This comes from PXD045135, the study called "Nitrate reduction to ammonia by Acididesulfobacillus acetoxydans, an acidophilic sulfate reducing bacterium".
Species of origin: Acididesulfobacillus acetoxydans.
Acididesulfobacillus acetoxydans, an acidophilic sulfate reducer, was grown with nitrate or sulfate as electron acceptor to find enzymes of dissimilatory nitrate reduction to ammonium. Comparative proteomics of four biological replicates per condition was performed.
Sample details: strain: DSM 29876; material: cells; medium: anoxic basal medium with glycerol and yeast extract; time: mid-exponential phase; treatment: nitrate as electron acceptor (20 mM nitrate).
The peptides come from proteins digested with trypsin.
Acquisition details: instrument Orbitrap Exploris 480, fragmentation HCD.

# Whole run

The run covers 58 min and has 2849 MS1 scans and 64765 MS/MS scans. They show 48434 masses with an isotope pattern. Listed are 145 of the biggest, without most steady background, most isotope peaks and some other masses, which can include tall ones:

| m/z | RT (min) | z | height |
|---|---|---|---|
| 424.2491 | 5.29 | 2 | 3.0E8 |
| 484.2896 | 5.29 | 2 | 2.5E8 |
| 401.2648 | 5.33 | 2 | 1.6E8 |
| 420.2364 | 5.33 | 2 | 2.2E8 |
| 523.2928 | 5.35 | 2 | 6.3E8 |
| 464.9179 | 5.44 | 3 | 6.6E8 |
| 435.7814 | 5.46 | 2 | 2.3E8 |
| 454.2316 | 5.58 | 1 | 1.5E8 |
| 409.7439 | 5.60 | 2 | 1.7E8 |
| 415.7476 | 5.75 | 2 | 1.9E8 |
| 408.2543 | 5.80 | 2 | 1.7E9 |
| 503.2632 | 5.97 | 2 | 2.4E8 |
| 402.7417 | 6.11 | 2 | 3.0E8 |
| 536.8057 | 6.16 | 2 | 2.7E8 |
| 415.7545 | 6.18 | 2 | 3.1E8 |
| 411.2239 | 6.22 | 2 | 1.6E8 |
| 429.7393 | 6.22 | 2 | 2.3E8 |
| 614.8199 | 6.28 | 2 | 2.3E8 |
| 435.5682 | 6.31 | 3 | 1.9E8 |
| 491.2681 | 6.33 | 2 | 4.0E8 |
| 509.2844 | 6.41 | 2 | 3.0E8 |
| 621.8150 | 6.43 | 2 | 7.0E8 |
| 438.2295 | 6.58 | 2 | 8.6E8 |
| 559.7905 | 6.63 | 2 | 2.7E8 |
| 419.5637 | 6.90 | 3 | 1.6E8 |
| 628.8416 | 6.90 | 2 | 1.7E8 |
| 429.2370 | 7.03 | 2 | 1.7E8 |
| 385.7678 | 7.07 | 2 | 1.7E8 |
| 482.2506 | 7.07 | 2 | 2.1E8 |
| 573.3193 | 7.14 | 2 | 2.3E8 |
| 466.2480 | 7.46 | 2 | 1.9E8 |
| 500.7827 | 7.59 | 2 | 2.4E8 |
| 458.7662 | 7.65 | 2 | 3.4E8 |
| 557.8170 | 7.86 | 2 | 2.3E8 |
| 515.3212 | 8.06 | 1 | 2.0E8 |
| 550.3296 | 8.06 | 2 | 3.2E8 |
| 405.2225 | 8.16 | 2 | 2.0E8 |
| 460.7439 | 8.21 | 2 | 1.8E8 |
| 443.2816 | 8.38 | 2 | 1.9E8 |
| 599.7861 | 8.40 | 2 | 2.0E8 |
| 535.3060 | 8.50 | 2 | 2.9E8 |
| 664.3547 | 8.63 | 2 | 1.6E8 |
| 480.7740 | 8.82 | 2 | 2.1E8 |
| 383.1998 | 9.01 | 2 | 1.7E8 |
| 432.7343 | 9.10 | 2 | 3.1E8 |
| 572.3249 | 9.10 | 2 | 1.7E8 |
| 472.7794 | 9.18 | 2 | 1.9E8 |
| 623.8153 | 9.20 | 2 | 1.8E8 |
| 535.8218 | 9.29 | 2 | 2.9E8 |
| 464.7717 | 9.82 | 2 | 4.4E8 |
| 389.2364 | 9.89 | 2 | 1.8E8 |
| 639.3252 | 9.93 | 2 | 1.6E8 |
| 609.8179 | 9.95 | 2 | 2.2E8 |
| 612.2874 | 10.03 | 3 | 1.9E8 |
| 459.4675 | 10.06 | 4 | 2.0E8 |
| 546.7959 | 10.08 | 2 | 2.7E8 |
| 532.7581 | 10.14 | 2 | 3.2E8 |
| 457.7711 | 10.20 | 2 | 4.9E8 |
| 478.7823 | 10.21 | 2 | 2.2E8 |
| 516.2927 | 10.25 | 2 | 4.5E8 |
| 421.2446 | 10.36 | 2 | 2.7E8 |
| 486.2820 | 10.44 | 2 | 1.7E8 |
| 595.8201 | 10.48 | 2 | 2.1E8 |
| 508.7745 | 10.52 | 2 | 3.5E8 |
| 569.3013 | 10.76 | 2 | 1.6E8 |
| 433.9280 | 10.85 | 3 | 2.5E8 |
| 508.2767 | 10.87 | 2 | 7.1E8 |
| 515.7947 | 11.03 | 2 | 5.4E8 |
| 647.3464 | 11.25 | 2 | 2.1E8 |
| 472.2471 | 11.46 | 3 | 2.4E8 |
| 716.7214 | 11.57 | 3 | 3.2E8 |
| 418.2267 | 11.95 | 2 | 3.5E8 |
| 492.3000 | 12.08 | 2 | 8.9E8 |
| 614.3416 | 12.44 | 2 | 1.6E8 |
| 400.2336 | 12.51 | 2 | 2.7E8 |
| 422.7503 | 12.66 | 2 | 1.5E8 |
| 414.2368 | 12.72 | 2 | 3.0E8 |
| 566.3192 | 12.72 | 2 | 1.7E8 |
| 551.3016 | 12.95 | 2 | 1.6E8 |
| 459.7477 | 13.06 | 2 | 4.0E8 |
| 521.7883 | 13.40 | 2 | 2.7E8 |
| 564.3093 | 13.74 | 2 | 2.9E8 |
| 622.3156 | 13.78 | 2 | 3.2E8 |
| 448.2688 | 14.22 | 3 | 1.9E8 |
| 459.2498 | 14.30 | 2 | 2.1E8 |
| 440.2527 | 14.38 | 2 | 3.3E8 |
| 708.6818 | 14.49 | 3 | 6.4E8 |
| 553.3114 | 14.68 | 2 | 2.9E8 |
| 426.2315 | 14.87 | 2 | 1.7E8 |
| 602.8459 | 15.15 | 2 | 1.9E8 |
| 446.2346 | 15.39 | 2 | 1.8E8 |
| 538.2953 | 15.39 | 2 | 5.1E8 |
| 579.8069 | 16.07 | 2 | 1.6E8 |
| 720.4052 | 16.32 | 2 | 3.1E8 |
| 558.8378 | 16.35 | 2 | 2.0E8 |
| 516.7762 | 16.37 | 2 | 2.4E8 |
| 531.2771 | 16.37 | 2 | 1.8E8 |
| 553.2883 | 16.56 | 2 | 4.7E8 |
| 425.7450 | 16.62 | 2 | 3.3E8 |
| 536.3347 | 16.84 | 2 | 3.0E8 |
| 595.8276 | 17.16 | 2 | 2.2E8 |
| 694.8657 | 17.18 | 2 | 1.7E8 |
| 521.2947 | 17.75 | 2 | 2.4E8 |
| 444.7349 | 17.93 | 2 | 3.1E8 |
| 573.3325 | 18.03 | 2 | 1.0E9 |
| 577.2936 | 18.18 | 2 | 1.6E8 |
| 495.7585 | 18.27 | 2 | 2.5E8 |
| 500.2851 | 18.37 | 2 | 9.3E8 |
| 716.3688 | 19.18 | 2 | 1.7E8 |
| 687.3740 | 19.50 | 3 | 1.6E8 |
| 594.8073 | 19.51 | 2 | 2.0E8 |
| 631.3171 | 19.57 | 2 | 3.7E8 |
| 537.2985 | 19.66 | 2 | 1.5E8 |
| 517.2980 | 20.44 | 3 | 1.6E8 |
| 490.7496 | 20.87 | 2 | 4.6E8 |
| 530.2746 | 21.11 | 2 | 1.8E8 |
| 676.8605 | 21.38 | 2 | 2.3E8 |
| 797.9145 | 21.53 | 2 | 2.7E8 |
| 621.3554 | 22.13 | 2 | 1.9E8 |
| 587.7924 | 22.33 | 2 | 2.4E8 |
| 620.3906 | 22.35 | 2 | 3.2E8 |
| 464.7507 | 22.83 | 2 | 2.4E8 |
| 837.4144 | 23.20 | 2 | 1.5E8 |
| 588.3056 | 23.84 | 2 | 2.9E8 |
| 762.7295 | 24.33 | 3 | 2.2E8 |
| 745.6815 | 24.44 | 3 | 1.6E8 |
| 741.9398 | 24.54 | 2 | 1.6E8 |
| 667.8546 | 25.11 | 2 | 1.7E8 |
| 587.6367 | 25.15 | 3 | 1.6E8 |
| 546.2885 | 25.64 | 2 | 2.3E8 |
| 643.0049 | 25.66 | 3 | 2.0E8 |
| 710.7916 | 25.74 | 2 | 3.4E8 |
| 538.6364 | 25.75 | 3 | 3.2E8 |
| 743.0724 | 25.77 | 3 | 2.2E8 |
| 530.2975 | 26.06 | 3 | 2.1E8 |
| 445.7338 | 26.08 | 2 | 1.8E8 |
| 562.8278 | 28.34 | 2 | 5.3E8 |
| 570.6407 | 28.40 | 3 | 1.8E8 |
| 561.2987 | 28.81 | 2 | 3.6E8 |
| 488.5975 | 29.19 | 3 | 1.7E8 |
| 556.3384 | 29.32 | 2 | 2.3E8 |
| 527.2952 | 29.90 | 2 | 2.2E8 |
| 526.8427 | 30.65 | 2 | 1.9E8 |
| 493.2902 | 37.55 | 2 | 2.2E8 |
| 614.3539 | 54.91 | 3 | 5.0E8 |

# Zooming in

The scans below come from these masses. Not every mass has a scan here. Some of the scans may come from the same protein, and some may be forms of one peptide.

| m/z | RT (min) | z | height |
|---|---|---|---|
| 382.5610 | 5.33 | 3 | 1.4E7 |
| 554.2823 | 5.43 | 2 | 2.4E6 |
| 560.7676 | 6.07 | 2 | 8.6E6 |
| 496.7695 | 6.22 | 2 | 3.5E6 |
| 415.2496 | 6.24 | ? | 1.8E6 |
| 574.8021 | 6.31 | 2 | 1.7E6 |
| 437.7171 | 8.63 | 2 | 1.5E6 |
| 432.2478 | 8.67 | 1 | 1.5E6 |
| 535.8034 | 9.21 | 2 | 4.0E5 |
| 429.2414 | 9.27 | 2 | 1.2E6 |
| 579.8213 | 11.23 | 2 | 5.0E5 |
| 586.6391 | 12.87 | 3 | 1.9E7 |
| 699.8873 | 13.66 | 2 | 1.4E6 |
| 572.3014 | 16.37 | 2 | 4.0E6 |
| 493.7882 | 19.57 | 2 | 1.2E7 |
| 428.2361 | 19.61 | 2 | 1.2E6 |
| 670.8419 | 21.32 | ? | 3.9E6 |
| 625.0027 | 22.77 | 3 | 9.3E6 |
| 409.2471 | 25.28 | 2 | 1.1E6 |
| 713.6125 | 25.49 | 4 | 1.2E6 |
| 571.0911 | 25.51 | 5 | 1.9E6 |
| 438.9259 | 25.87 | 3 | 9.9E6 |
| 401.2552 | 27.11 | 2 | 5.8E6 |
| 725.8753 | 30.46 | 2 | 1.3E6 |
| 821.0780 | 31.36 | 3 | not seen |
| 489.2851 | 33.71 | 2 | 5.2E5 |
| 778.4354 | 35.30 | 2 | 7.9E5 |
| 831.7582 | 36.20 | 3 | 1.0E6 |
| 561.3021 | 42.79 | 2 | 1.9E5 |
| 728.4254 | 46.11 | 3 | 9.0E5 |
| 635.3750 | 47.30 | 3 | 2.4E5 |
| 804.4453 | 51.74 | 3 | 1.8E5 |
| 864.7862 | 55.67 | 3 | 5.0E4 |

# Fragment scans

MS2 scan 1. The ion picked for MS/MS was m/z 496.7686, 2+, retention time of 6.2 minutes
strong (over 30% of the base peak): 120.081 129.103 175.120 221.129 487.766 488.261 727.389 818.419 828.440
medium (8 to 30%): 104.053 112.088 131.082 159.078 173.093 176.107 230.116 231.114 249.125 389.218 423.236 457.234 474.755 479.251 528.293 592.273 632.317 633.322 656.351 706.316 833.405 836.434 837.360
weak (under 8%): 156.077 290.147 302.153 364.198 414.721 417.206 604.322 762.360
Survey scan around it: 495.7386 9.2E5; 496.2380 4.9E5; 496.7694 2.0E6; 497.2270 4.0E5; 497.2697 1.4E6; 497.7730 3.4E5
Best match: FTAQRVDR
Confidence in the match: 0.98
Also possible: -
What each peak is:
175.120: y1
818.419: b7
120.081: immonium F
727.389: y6-17
488.261: precursor-17^2
487.766: precursor-18^2
221.129: a2
828.440: y7-17
249.125: b2
656.351: y5-17
423.236: y7^2
112.088: immonium R-17
231.114: b2-18
389.218: y3
528.293: y4-17
173.093: internal TA
290.147: y2
414.721: y7-17^2
302.153: b3-18
364.198: y6-17^2
604.322: b5

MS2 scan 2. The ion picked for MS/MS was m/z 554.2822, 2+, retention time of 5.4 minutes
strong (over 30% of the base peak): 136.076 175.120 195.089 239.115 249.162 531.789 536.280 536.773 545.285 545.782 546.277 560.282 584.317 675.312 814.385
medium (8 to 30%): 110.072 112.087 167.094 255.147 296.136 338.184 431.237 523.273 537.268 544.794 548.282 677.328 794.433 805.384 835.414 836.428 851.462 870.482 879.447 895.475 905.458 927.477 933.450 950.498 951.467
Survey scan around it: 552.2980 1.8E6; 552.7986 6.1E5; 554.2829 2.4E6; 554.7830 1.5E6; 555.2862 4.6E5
Best match: YLRDEQQR
Confidence in the match: 0.99
Also possible: -
What each peak is:
545.782: precursor-18^2 iso1
545.285: precursor-18^2
175.120: y1
136.076: immonium Y
814.385: y6-17
249.162: a2
675.312: y5
560.282: y4
933.450: b7
548.282: b4
805.384: b6
112.087: immonium R-17
677.328: b5
927.477: y7-17
431.237: y3

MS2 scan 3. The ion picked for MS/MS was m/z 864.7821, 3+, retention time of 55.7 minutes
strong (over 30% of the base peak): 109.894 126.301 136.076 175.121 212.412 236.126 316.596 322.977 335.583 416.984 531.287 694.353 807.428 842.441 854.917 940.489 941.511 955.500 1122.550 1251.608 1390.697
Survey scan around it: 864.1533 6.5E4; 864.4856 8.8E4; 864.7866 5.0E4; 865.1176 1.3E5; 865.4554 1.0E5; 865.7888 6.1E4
Best match: TPLASMIGAVSSLLEGEEIYGVEAR
Confidence in the match: 0.90
Also possible: -
What each peak is:
1122.550: y10
694.353: y6
531.287: y5
807.428: y7
1251.608: y11
842.441: b9
136.076: immonium Y
941.511: b10
175.121: y1

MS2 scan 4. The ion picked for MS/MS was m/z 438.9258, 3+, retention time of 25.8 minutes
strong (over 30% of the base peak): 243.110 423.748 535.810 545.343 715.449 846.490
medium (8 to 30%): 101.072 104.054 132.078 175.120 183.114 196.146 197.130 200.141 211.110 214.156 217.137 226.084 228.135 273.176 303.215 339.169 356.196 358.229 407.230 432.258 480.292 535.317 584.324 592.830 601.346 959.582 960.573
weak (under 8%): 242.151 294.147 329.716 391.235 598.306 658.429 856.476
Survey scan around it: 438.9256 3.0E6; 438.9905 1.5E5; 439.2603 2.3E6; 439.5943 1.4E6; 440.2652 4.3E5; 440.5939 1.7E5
Best match: LNQIMGLIEKR
Confidence in the match: 0.99
Also possible: -
What each peak is:
715.449: y6
846.490: y7
423.748: y7^2
535.810: y9-17^2
545.343: y4
243.110: internal NQ
432.258: y3
303.215: y2
175.120: y1
959.582: y8
358.229: y6^2
228.135: b2
535.317: y9-18^2
214.156: internal QI-28
480.292: y8^2
601.346: y10^2
356.196: b3
211.110: b2-17
104.054: immonium M
339.169: b3-17
592.830: y10-17^2
200.141: a2
273.176: y4^2
101.072: immonium Q
658.429: y5
242.151: internal QI
329.716: y5^2

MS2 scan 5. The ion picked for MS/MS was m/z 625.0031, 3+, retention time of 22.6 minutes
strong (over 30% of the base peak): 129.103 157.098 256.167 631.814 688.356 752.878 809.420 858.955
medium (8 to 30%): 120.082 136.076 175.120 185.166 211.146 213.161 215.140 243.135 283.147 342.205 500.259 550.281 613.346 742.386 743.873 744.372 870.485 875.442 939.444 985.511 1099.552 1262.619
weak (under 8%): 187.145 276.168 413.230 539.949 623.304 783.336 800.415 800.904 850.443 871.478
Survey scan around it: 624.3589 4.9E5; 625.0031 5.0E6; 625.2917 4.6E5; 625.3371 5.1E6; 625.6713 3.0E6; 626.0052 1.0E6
Best match: GVVLELYNDKELSHTR
Confidence in the match: 0.99
Also possible: -
What each peak is:
809.420: y13^2
752.878: y12^2
129.103: a2
688.356: y11^2
858.955: y14^2
157.098: b2
631.814: y10^2
256.167: b3
744.372: y12-18^2 iso1
743.873: y12-18^2
742.386: y6
185.166: internal VL-28
613.346: y5
243.135: internal LE
500.259: y4
213.161: internal VL
1099.552: y9
870.485: y7
136.076: immonium Y
215.140: internal LE-28
1262.619: y10
550.281: y9^2
985.511: y8
175.120: y1
342.205: internal VLE
800.904: y13-17^2
539.949: y13^3
623.304: y10-17^2
276.168: y2
413.230: y3
850.443: y14-17^2
800.415: y13-18^2

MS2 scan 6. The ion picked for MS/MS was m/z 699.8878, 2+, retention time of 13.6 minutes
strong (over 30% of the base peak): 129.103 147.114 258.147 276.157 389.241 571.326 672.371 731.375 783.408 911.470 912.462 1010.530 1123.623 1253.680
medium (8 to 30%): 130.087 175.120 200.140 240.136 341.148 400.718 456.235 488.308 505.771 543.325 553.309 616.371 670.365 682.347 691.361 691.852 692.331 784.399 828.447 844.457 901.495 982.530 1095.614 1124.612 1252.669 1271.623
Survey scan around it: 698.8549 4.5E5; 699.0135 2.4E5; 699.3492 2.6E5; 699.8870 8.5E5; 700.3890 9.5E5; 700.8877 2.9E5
Best match: VRESVPDQVLEK
Confidence in the match: 0.99
Also possible: -
What each peak is:
129.103: y1-18
571.326: b5
1010.530: b9
783.408: b7
147.114: y1
911.470: b8
389.241: y3
258.147: y2-18
1123.623: b10
1253.680: b11 iso1
276.157: y2
1252.669: b11
456.235: b8^2
828.447: y7
691.361: precursor-17^2
130.087: y1-17
682.347: internal PDQVLE
341.148: internal PDQ
505.771: b9^2
616.371: y5
488.308: y4
543.325: a5
553.309: b5-18

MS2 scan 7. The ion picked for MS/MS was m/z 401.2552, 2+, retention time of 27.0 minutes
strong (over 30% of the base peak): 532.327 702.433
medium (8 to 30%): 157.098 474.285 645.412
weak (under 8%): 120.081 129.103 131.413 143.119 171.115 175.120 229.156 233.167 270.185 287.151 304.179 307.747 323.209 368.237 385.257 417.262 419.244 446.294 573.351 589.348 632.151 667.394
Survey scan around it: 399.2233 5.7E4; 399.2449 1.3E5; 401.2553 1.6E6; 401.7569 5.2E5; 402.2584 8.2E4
Best match: VGLFRPI
Confidence in the match: 0.99
Also possible: -
What each peak is:
702.433: y6
532.327: y4
645.412: y5
157.098: b2
474.285: internal GLFR
229.156: y2
385.257: y3
129.103: a2
323.209: y5^2
143.119: internal GL-28
120.081: immonium F
417.262: internal LFR
304.179: internal FR
270.185: b3
171.115: internal GL
573.351: b5

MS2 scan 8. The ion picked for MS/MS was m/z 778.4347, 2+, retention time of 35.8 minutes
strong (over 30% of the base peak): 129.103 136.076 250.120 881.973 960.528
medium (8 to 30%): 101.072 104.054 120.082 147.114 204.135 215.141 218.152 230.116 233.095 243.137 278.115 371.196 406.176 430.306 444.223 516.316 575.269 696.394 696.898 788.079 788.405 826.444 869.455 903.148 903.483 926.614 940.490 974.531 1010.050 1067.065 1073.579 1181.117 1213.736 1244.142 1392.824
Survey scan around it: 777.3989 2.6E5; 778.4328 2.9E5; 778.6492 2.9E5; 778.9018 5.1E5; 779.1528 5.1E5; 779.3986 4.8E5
Best match: unassigned

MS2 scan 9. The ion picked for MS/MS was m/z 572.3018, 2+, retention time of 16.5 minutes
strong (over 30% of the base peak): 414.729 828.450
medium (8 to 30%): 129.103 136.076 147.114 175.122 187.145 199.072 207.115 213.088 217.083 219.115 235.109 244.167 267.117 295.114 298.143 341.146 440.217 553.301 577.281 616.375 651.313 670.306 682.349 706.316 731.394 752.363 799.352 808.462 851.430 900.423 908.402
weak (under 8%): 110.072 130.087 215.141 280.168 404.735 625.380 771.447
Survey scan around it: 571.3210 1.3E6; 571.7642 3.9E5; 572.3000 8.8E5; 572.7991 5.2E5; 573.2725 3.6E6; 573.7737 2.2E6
Against scan 6, the neutral mass is about 255.17 Da lighter. The peaks in common include scan 6's y1, y5 and y7.
Best match: ESVPDQVLEK
Confidence in the match: 0.99
Also possible: -
What each peak is:
828.450: y7
414.729: y7^2
199.072: b2-18
129.103: y1-18
851.430: b8-17
731.394: y6
341.146: internal PDQ
440.217: internal VPDQ
217.083: b2
213.088: internal PD
616.375: y5
147.114: y1
298.143: b3-18
553.301: internal PDQVL
682.349: internal PDQVLE
130.087: y1-17

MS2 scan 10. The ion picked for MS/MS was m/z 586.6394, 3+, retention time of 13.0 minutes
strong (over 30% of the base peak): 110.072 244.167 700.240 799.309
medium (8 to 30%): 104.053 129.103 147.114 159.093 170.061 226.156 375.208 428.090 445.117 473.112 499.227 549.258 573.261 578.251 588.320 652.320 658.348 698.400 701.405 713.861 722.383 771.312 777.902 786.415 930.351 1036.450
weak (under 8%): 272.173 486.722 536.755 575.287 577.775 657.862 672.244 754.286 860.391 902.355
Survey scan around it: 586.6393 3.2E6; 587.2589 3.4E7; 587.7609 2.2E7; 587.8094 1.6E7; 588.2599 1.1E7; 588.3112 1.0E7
Best match: WQENQERIEEIRK
Confidence in the match: 0.90
Also possible: -
What each peak is:
722.383: y11^2
777.902: y12-17^2
786.415: y12^2
159.093: immonium W
129.103: y1-18
147.114: y1
713.861: y11-17^2
657.862: y10^2

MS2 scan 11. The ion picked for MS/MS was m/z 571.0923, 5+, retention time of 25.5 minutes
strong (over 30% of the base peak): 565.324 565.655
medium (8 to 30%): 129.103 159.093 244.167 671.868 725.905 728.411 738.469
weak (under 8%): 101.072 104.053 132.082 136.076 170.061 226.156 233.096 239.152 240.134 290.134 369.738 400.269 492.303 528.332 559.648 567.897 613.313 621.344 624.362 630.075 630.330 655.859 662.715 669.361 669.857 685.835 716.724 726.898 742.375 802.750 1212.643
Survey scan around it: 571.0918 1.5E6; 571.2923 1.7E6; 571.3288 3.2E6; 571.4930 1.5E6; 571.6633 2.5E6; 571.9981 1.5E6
Best match: WMEEQYDSLKEGKFDQVPLQKPR
Confidence in the match: 0.60
Also possible: -
What each peak is:
738.469: y6
159.093: immonium W
369.738: y6^2
136.076: immonium Y
528.332: y4
101.072: immonium Q
290.134: a2
104.053: immonium M
716.724: y18^3
400.269: y3

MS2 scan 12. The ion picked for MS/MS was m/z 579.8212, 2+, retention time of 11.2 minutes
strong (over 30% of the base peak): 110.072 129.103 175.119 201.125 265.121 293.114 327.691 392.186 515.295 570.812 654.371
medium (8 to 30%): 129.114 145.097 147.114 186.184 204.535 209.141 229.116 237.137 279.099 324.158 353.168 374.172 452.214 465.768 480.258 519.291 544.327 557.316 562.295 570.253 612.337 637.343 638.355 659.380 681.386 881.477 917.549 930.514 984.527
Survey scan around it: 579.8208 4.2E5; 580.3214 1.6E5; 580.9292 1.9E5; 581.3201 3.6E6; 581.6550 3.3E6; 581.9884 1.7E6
Best match: EYVIPPERR
Confidence in the match: 0.99
Also possible: -
What each peak is:
654.371: y5
175.119: y1
293.114: b2
327.691: y5^2
570.812: precursor-18^2
392.186: b3
515.295: y8^2
265.121: a2
637.343: y5-17
557.316: y4
324.158: internal PPE
984.527: b8
480.258: internal PPER
129.114: immonium R
374.172: b3-18

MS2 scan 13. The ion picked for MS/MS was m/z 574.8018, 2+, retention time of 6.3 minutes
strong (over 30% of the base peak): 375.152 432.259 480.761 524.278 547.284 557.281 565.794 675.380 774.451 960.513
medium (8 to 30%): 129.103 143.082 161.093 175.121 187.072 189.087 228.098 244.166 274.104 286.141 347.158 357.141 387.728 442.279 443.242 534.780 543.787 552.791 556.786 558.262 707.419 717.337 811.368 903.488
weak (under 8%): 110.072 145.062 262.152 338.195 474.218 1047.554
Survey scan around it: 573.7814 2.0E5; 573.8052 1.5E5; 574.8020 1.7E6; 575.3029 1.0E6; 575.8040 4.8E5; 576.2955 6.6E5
Best match: STGEVVINSSR
Confidence in the match: 0.99
Also possible: -
What each peak is:
675.380: y6
480.761: y9^2
774.451: y7
960.513: y9
565.794: precursor-18^2
375.152: b4
161.093: a2
175.121: y1
189.087: b2
228.098: b3-18
387.728: y7^2
357.141: b4-18
903.488: y8
187.072: internal GE
347.158: a4
286.141: internal GEV
443.242: y8-18^2
338.195: y6^2
474.218: b5
262.152: y2

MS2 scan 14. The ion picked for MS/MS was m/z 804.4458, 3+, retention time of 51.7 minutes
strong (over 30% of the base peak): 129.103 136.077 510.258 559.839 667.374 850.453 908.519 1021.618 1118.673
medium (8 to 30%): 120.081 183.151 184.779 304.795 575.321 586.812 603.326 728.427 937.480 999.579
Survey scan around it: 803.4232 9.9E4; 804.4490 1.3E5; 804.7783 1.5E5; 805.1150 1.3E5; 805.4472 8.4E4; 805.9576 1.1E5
Best match: LFDNIPESLTYPLIQPYLFK
Confidence in the match: 0.60
Also possible: -
What each peak is:
136.077: immonium Y
1118.673: y9
667.374: y5
129.103: y1-18
908.519: y7
1021.618: y8
559.839: y9^2
575.321: a5
120.081: immonium F
603.326: b5

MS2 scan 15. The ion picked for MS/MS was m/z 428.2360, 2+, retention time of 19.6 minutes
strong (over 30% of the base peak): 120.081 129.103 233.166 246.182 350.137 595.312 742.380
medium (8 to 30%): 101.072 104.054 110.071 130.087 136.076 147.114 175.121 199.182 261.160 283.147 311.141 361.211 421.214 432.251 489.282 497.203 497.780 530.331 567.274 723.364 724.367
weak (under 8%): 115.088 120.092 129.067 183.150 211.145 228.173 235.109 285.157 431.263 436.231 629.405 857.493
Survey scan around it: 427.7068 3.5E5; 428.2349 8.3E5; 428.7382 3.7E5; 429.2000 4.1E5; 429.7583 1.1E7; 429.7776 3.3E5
Best match: LFYADVK
Confidence in the match: 0.99
Also possible: -
What each peak is:
595.312: y5
120.081: immonium F
233.166: a2
246.182: y2
742.380: y6
350.137: internal YAD
129.103: y1-18
136.076: immonium Y
147.114: y1
261.160: b2
361.211: y3
432.251: y4
724.367: y6-18
497.203: internal FYAD
311.141: internal FY
283.147: internal FY-28
130.087: y1-17
235.109: internal YA
228.173: y2-18

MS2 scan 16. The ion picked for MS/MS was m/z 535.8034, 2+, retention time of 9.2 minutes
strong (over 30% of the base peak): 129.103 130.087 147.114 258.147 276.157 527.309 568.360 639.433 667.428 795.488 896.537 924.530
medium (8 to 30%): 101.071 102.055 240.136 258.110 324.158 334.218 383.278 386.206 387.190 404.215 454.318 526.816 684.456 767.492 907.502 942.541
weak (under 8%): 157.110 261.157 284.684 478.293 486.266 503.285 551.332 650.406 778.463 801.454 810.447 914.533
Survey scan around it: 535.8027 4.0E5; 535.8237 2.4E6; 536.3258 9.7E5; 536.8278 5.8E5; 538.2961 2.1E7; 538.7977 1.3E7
Best match: DTVRLPQGGK
Confidence in the match: 0.90
Also possible: -
What each peak is:
147.114: y1
129.103: y1-18
130.087: y1-17
101.071: immonium Q
478.293: y9^2
261.157: y3
810.447: b7
486.266: y5
Likely co-fragmented peptide: RLLANVQEK (2+), giving y2 276.157, b3 383.278, y3 404.215, b4 454.318, y4 503.285, b5 568.360, b6 667.428, b7 795.488, y7 801.454, y8 914.533, b8 924.530

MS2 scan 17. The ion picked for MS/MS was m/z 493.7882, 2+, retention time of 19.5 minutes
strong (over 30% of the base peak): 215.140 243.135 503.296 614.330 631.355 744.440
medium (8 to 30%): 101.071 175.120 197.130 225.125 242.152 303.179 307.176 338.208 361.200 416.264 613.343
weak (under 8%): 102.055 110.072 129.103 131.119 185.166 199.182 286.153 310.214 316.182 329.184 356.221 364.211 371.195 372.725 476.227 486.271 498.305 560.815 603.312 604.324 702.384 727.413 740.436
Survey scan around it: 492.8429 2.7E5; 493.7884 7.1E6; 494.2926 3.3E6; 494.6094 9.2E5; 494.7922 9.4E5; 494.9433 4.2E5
Best match: ELLQSLQR
Confidence in the match: 0.99
Also possible: -
What each peak is:
503.296: y4
631.355: y5
744.440: y6
215.140: a2
614.330: y5-17
243.135: b2
175.120: y1
416.264: y3
303.179: y2
242.152: internal LQ
225.125: b2-18
613.343: y5-18
307.176: y5-18^2
338.208: b3-18
101.071: immonium Q
102.055: a1
286.153: y2-17
372.725: y6^2
727.413: y6-17
364.211: y6-17^2
486.271: y4-17
316.182: y5^2
356.221: b3
329.184: internal LQS

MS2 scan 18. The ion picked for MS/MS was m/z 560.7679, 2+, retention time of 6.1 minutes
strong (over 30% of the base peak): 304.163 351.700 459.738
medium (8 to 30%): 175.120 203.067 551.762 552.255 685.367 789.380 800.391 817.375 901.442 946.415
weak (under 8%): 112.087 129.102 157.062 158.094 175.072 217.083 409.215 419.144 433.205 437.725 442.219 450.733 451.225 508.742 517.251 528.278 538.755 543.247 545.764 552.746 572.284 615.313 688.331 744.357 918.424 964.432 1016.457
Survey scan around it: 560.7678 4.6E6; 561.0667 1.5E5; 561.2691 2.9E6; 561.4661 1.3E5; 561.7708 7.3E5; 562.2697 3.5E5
Best match: SDTDLREER
Confidence in the match: 0.99
Also possible: -
What each peak is:
351.700: y5^2
459.738: y7^2
304.163: y2
175.120: y1
817.375: b7
946.415: b8
203.067: b2
901.442: y7-17
552.255: precursor-17^2
551.762: precursor-18^2
800.391: y6-17
789.380: a7
685.367: y5-17
572.284: y4-17
433.205: y3
175.072: a2
918.424: a8
688.331: b6
419.144: b4
451.225: y7-17^2
409.215: y6^2
112.087: immonium R-17
158.094: y1-17
217.083: internal DT
517.251: y8^2
528.278: internal LREE
508.742: y8-17^2
450.733: y7-18^2

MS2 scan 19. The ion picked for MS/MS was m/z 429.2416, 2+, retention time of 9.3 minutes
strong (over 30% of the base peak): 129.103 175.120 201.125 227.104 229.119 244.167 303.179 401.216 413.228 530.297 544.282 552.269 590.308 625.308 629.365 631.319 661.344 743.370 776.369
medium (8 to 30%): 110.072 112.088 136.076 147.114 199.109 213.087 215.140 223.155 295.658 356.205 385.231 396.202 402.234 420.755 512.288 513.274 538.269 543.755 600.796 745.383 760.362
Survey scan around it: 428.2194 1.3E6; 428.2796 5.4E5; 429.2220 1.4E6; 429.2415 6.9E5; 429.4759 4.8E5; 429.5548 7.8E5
Best match: DLVQASPK
Confidence in the match: 0.99
Also possible: -
What each peak is:
201.125: a2
629.365: y6
129.103: y1-18
530.297: y5
229.119: b2
244.167: y2
402.234: y4
513.274: y5-17
147.114: y1
512.288: y5-18

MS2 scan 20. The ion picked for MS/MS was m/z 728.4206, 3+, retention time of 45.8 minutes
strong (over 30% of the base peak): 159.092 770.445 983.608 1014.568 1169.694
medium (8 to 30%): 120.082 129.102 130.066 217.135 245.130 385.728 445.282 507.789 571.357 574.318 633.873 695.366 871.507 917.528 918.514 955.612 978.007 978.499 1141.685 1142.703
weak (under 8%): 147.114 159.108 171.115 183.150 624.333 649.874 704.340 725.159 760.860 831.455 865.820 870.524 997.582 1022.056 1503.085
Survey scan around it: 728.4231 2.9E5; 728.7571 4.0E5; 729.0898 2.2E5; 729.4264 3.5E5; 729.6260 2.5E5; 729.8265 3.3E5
Best match: VGLFRPISLWPFPVEGLQK
Confidence in the match: 0.90
Also possible: -
What each peak is:
770.445: y7
159.092: immonium W
1014.568: y9
983.608: b9
1169.694: b10
217.135: internal PF-28
129.102: a2
245.130: internal PF
955.612: a9
120.082: immonium F
385.728: y7^2
507.789: y9^2
445.282: y4
574.318: y5
633.873: b11^2
870.524: b8
171.115: internal GL
147.114: y1

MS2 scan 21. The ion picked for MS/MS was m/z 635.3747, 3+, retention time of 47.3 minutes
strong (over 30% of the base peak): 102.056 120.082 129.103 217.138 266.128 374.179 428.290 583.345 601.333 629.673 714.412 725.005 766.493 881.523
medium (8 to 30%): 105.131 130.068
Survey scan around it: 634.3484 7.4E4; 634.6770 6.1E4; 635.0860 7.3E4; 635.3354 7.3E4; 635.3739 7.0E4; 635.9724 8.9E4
Best match: LMELPIDVLNPLQPLAK
Confidence in the match: 0.60
Also possible: -
What each peak is:
129.103: y1-18
766.493: y7
102.056: immonium E
428.290: y4
217.138: a2
374.179: b3

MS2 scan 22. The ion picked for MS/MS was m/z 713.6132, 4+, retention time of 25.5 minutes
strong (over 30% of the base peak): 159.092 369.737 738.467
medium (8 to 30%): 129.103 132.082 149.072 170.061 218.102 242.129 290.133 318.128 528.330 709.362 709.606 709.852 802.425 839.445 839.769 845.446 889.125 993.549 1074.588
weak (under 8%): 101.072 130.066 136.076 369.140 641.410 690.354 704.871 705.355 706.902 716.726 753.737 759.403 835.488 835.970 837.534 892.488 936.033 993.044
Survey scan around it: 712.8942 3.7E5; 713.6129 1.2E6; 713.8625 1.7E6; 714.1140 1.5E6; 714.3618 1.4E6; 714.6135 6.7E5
Best match: WMEEQYDSLKEGKFDQVPLQKPR
Confidence in the match: 0.99
Also possible: -
What each peak is:
738.467: y6
159.092: immonium W
369.737: y6^2
845.446: y21^3
290.133: a2
889.125: y22^3
709.362: precursor-17^4
1074.588: y18^2
993.549: y17^2 iso1
528.330: y4
802.425: y20^3
318.128: b2
136.076: immonium Y
835.488: y14^2
716.726: y18^3
759.403: y19^3
706.902: y12^2
993.044: y17^2
837.534: y7
101.072: immonium Q
641.410: y5

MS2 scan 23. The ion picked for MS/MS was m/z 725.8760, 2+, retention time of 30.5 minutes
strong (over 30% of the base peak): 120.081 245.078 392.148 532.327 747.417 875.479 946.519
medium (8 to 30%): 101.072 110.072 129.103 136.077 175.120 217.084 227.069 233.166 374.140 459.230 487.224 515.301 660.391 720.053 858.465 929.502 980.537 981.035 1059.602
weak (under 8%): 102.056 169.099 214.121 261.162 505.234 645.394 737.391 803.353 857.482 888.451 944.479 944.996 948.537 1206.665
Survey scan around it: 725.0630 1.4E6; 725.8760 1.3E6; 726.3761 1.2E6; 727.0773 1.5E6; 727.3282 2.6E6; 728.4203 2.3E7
Best match: EDFLAQSQPFIR
Confidence in the match: 0.99
Also possible: -
What each peak is:
946.519: y8
875.479: y7
747.417: y6
532.327: y4
120.081: immonium F
245.078: b2
392.148: b3
175.120: y1
1059.602: y9
233.166: internal FL-28
660.391: y5
929.502: y8-17
374.140: b3-18
487.224: b4-18
227.069: b2-18
858.465: y7-17
515.301: y4-17
217.084: a2
101.072: immonium Q
102.056: a1
261.162: internal FL
505.234: b4
1206.665: y10

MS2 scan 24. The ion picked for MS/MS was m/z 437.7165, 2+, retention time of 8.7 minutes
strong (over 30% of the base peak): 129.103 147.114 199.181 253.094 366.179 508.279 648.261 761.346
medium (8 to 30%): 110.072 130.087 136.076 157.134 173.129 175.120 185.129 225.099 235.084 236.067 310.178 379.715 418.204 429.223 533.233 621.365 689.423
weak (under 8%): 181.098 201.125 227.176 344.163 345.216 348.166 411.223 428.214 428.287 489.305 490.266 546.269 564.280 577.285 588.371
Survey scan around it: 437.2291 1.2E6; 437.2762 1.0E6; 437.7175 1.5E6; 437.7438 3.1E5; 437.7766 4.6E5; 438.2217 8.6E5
Best match: LLDDNER
Confidence in the match: 0.90
Also possible: -
What each peak is:
648.261: y5
761.346: y6
199.181: a2
533.233: y4
418.204: y3
175.120: y1
227.176: b2
Likely co-fragmented peptide: DHIPTYK (2+), giving y1 147.114, b2 253.094, y2 310.178, b3 366.179, y3 411.223, y4 508.279, b5 564.280, y5 621.365

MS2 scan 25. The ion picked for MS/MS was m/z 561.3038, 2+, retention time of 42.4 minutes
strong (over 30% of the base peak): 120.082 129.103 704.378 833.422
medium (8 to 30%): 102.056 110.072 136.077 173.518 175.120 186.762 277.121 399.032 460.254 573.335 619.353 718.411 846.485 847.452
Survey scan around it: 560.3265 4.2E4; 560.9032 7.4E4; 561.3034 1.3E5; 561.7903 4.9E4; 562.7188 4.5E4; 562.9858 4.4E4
Best match: unknown

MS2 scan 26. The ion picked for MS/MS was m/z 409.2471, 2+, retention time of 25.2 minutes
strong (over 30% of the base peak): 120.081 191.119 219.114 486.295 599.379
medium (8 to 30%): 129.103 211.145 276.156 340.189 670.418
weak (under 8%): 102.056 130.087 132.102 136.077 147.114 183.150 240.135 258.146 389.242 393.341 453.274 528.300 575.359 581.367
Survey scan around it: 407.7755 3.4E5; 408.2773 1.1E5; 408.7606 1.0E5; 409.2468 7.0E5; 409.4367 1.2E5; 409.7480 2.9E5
Best match: FALPLEK
Confidence in the match: 0.99
Also possible: -
What each peak is:
120.081: immonium F
486.295: y4
219.114: b2
599.379: y5
191.119: a2
670.418: y6
340.189: internal PLE
129.103: y1-18
211.145: internal LP
276.156: y2
258.146: y2-18
183.150: internal LP-28
453.274: internal LPLE
147.114: y1
581.367: y5-18
102.056: immonium E
389.242: y3
130.087: y1-17

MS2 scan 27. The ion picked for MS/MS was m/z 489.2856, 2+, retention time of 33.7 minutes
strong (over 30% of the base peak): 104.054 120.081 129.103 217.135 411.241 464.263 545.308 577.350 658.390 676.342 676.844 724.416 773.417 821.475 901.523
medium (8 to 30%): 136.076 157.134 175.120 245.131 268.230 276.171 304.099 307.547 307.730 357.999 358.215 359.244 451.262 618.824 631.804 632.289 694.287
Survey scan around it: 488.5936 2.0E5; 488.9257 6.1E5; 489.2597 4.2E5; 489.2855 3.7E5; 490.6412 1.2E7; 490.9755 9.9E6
Best match: GVPFLAFAR
Confidence in the match: 0.99
Also possible: -
What each peak is:
129.103: a2
577.350: y5
411.241: y7^2
724.416: y6
120.081: immonium F
464.263: y4
821.475: y7
175.120: y1
358.215: internal PFL

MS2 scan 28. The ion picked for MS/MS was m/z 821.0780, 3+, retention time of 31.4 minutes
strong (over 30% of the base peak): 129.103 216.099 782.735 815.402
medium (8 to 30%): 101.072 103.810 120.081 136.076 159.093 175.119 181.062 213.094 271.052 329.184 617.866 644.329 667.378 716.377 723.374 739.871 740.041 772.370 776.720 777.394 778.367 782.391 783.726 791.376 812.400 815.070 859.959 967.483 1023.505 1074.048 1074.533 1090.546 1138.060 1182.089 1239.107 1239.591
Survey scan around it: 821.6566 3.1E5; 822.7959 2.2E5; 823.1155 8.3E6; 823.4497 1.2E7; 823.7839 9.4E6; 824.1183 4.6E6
Best match: no confident match

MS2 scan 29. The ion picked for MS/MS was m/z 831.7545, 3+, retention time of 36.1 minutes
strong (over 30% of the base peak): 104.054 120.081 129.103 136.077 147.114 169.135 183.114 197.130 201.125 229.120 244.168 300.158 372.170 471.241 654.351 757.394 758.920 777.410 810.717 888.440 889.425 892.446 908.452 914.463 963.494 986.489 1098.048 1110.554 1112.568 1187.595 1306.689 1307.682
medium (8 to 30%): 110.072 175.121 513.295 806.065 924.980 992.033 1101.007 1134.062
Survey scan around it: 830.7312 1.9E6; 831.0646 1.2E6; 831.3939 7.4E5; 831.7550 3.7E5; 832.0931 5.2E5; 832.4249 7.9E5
Best match: EVAPDYKGPVMPVFADGSFLEPK
Confidence in the match: 0.90
Also possible: -
What each peak is:
201.125: a2
1110.554: y10
120.081: immonium F
169.135: internal PV-28
757.394: b14-17^2
129.103: y1-18
197.130: internal PV
244.168: y2
1307.682: y12 iso1
229.120: b2
963.494: y9
136.077: immonium Y
1306.689: y12
147.114: y1
104.054: immonium M
892.446: y8
777.410: y7
1187.595: b11
300.158: b3

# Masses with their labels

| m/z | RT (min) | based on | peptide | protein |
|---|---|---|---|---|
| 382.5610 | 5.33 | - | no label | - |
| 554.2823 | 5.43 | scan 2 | YLRDEQQR | histidine kinase (A0A8S0Y274) |
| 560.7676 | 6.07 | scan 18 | SDTDLREER | ADP-ribose pyrophosphatase (A0A8S0Y3I1) |
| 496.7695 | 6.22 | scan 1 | FTAQRVDR | histidine kinase (A0A8S0Y274) |
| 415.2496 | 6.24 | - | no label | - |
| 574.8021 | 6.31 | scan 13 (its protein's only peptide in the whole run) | STGEVVINSSR | Aldehyde oxidase/xanthine dehydrogenase, molybdopterin binding (A0A8S0X3W8) (rests on one peptide) |
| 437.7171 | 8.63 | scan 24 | LLDDNER | histidine kinase (A0A8S0Y274) |
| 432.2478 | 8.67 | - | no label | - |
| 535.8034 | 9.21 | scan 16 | DTVRLPQGGK | ADP-ribose pyrophosphatase (A0A8S0Y3I1) |
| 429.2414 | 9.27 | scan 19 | DLVQASPK | sigI |
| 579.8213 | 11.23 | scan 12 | EYVIPPERR | sigI |
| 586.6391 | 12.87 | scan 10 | WQENQERIEEIRK | CRISPR-associated protein APE2256 (A0A8S0WQR9) |
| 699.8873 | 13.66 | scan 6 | VRESVPDQVLEK | histidine kinase (A0A8S0Y274) |
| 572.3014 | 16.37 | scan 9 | ESVPDQVLEK | histidine kinase (A0A8S0Y274) |
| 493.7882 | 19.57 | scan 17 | ELLQSLQR | CRISPR-associated protein APE2256 (A0A8S0WQR9) |
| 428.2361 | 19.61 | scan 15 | LFYADVK | NUDIX hydrolase (A0A8S0W494) |
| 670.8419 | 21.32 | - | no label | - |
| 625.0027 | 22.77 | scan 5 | GVVLELYNDKELSHTR | CRISPR-associated protein APE2256 (A0A8S0WQR9) |
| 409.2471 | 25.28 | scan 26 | FALPLEK | histidine kinase (A0A8S0Y274) |
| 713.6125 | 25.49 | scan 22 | WMEEQYDSLKEGKFDQVPLQKPR | CRISPR-associated protein APE2256 (A0A8S0WQR9) |
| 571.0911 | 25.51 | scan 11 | WMEEQYDSLKEGKFDQVPLQKPR (uncertain) | CRISPR-associated protein APE2256 (A0A8S0WQR9), if the peptide is right |
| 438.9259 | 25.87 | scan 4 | LNQIMGLIEKR | FlaG protein (A0A8S0XD64) |
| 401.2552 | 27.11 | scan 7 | VGLFRPI | Ketoisovalerate oxidoreductase subunit VorB (A0A8S0Y1U5) |
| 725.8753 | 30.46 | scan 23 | EDFLAQSQPFIR | sigI |
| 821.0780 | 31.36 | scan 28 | no label | - |
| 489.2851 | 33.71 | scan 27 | GVPFLAFAR | sigI |
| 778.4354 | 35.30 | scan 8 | no label | - |
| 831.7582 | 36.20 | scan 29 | EVAPDYKGPVMPVFADGSFLEPK | Uroporphyrinogen decarboxylase (A0A8S0W2S8) |
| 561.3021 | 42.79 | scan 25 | no label | - |
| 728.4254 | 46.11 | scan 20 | VGLFRPISLWPFPVEGLQK | Ketoisovalerate oxidoreductase subunit VorB (A0A8S0Y1U5) |
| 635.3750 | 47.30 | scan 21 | LMELPIDVLNPLQPLAK (uncertain) | Uroporphyrinogen decarboxylase (A0A8S0W2S8), if the peptide is right |
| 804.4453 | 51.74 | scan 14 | LFDNIPESLTYPLIQPYLFK (uncertain) | NUDIX hydrolase (A0A8S0W494), if the peptide is right |
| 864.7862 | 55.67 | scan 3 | TPLASMIGAVSSLLEGEEIYGVEAR | histidine kinase (A0A8S0Y274) |

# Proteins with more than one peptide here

- Scans 1, 2, 3, 6, 9, 24 and 26: 7 peptides of histidine kinase (DEACI_0998, A0A8S0Y274). These scans cover residues 161-172, 223-230, 569-575, 625-632, 680-704 and 881-887 of its 905 residues.
- Scans 5, 10, 17 and 22: 4 peptides of CRISPR-associated protein APE2256 (DEACI_0431, A0A8S0WQR9). These scans cover residues 38-50, 292-299, 311-326 and 371-393 of its 394 residues. Scan 11 may belong here too.
- Scans 7 and 20: 2 peptides of Ketoisovalerate oxidoreductase subunit VorB (DEACI_0621, A0A8S0Y1U5). These scans cover residues 274-292 of its 355 residues.
- Scans 12, 19, 23 and 27: 4 peptides of RNA polymerase sigma factor SigI (sigI, A0A8S0XUT5). These scans cover residues 22-33, 71-79, 148-155 and 227-235 of its 238 residues.
- Scans 16 and 18: 2 peptides of ADP-ribose pyrophosphatase (DEACI_2537, A0A8S0Y3I1). These scans cover residues 4-12 and 29-38 of its 180 residues.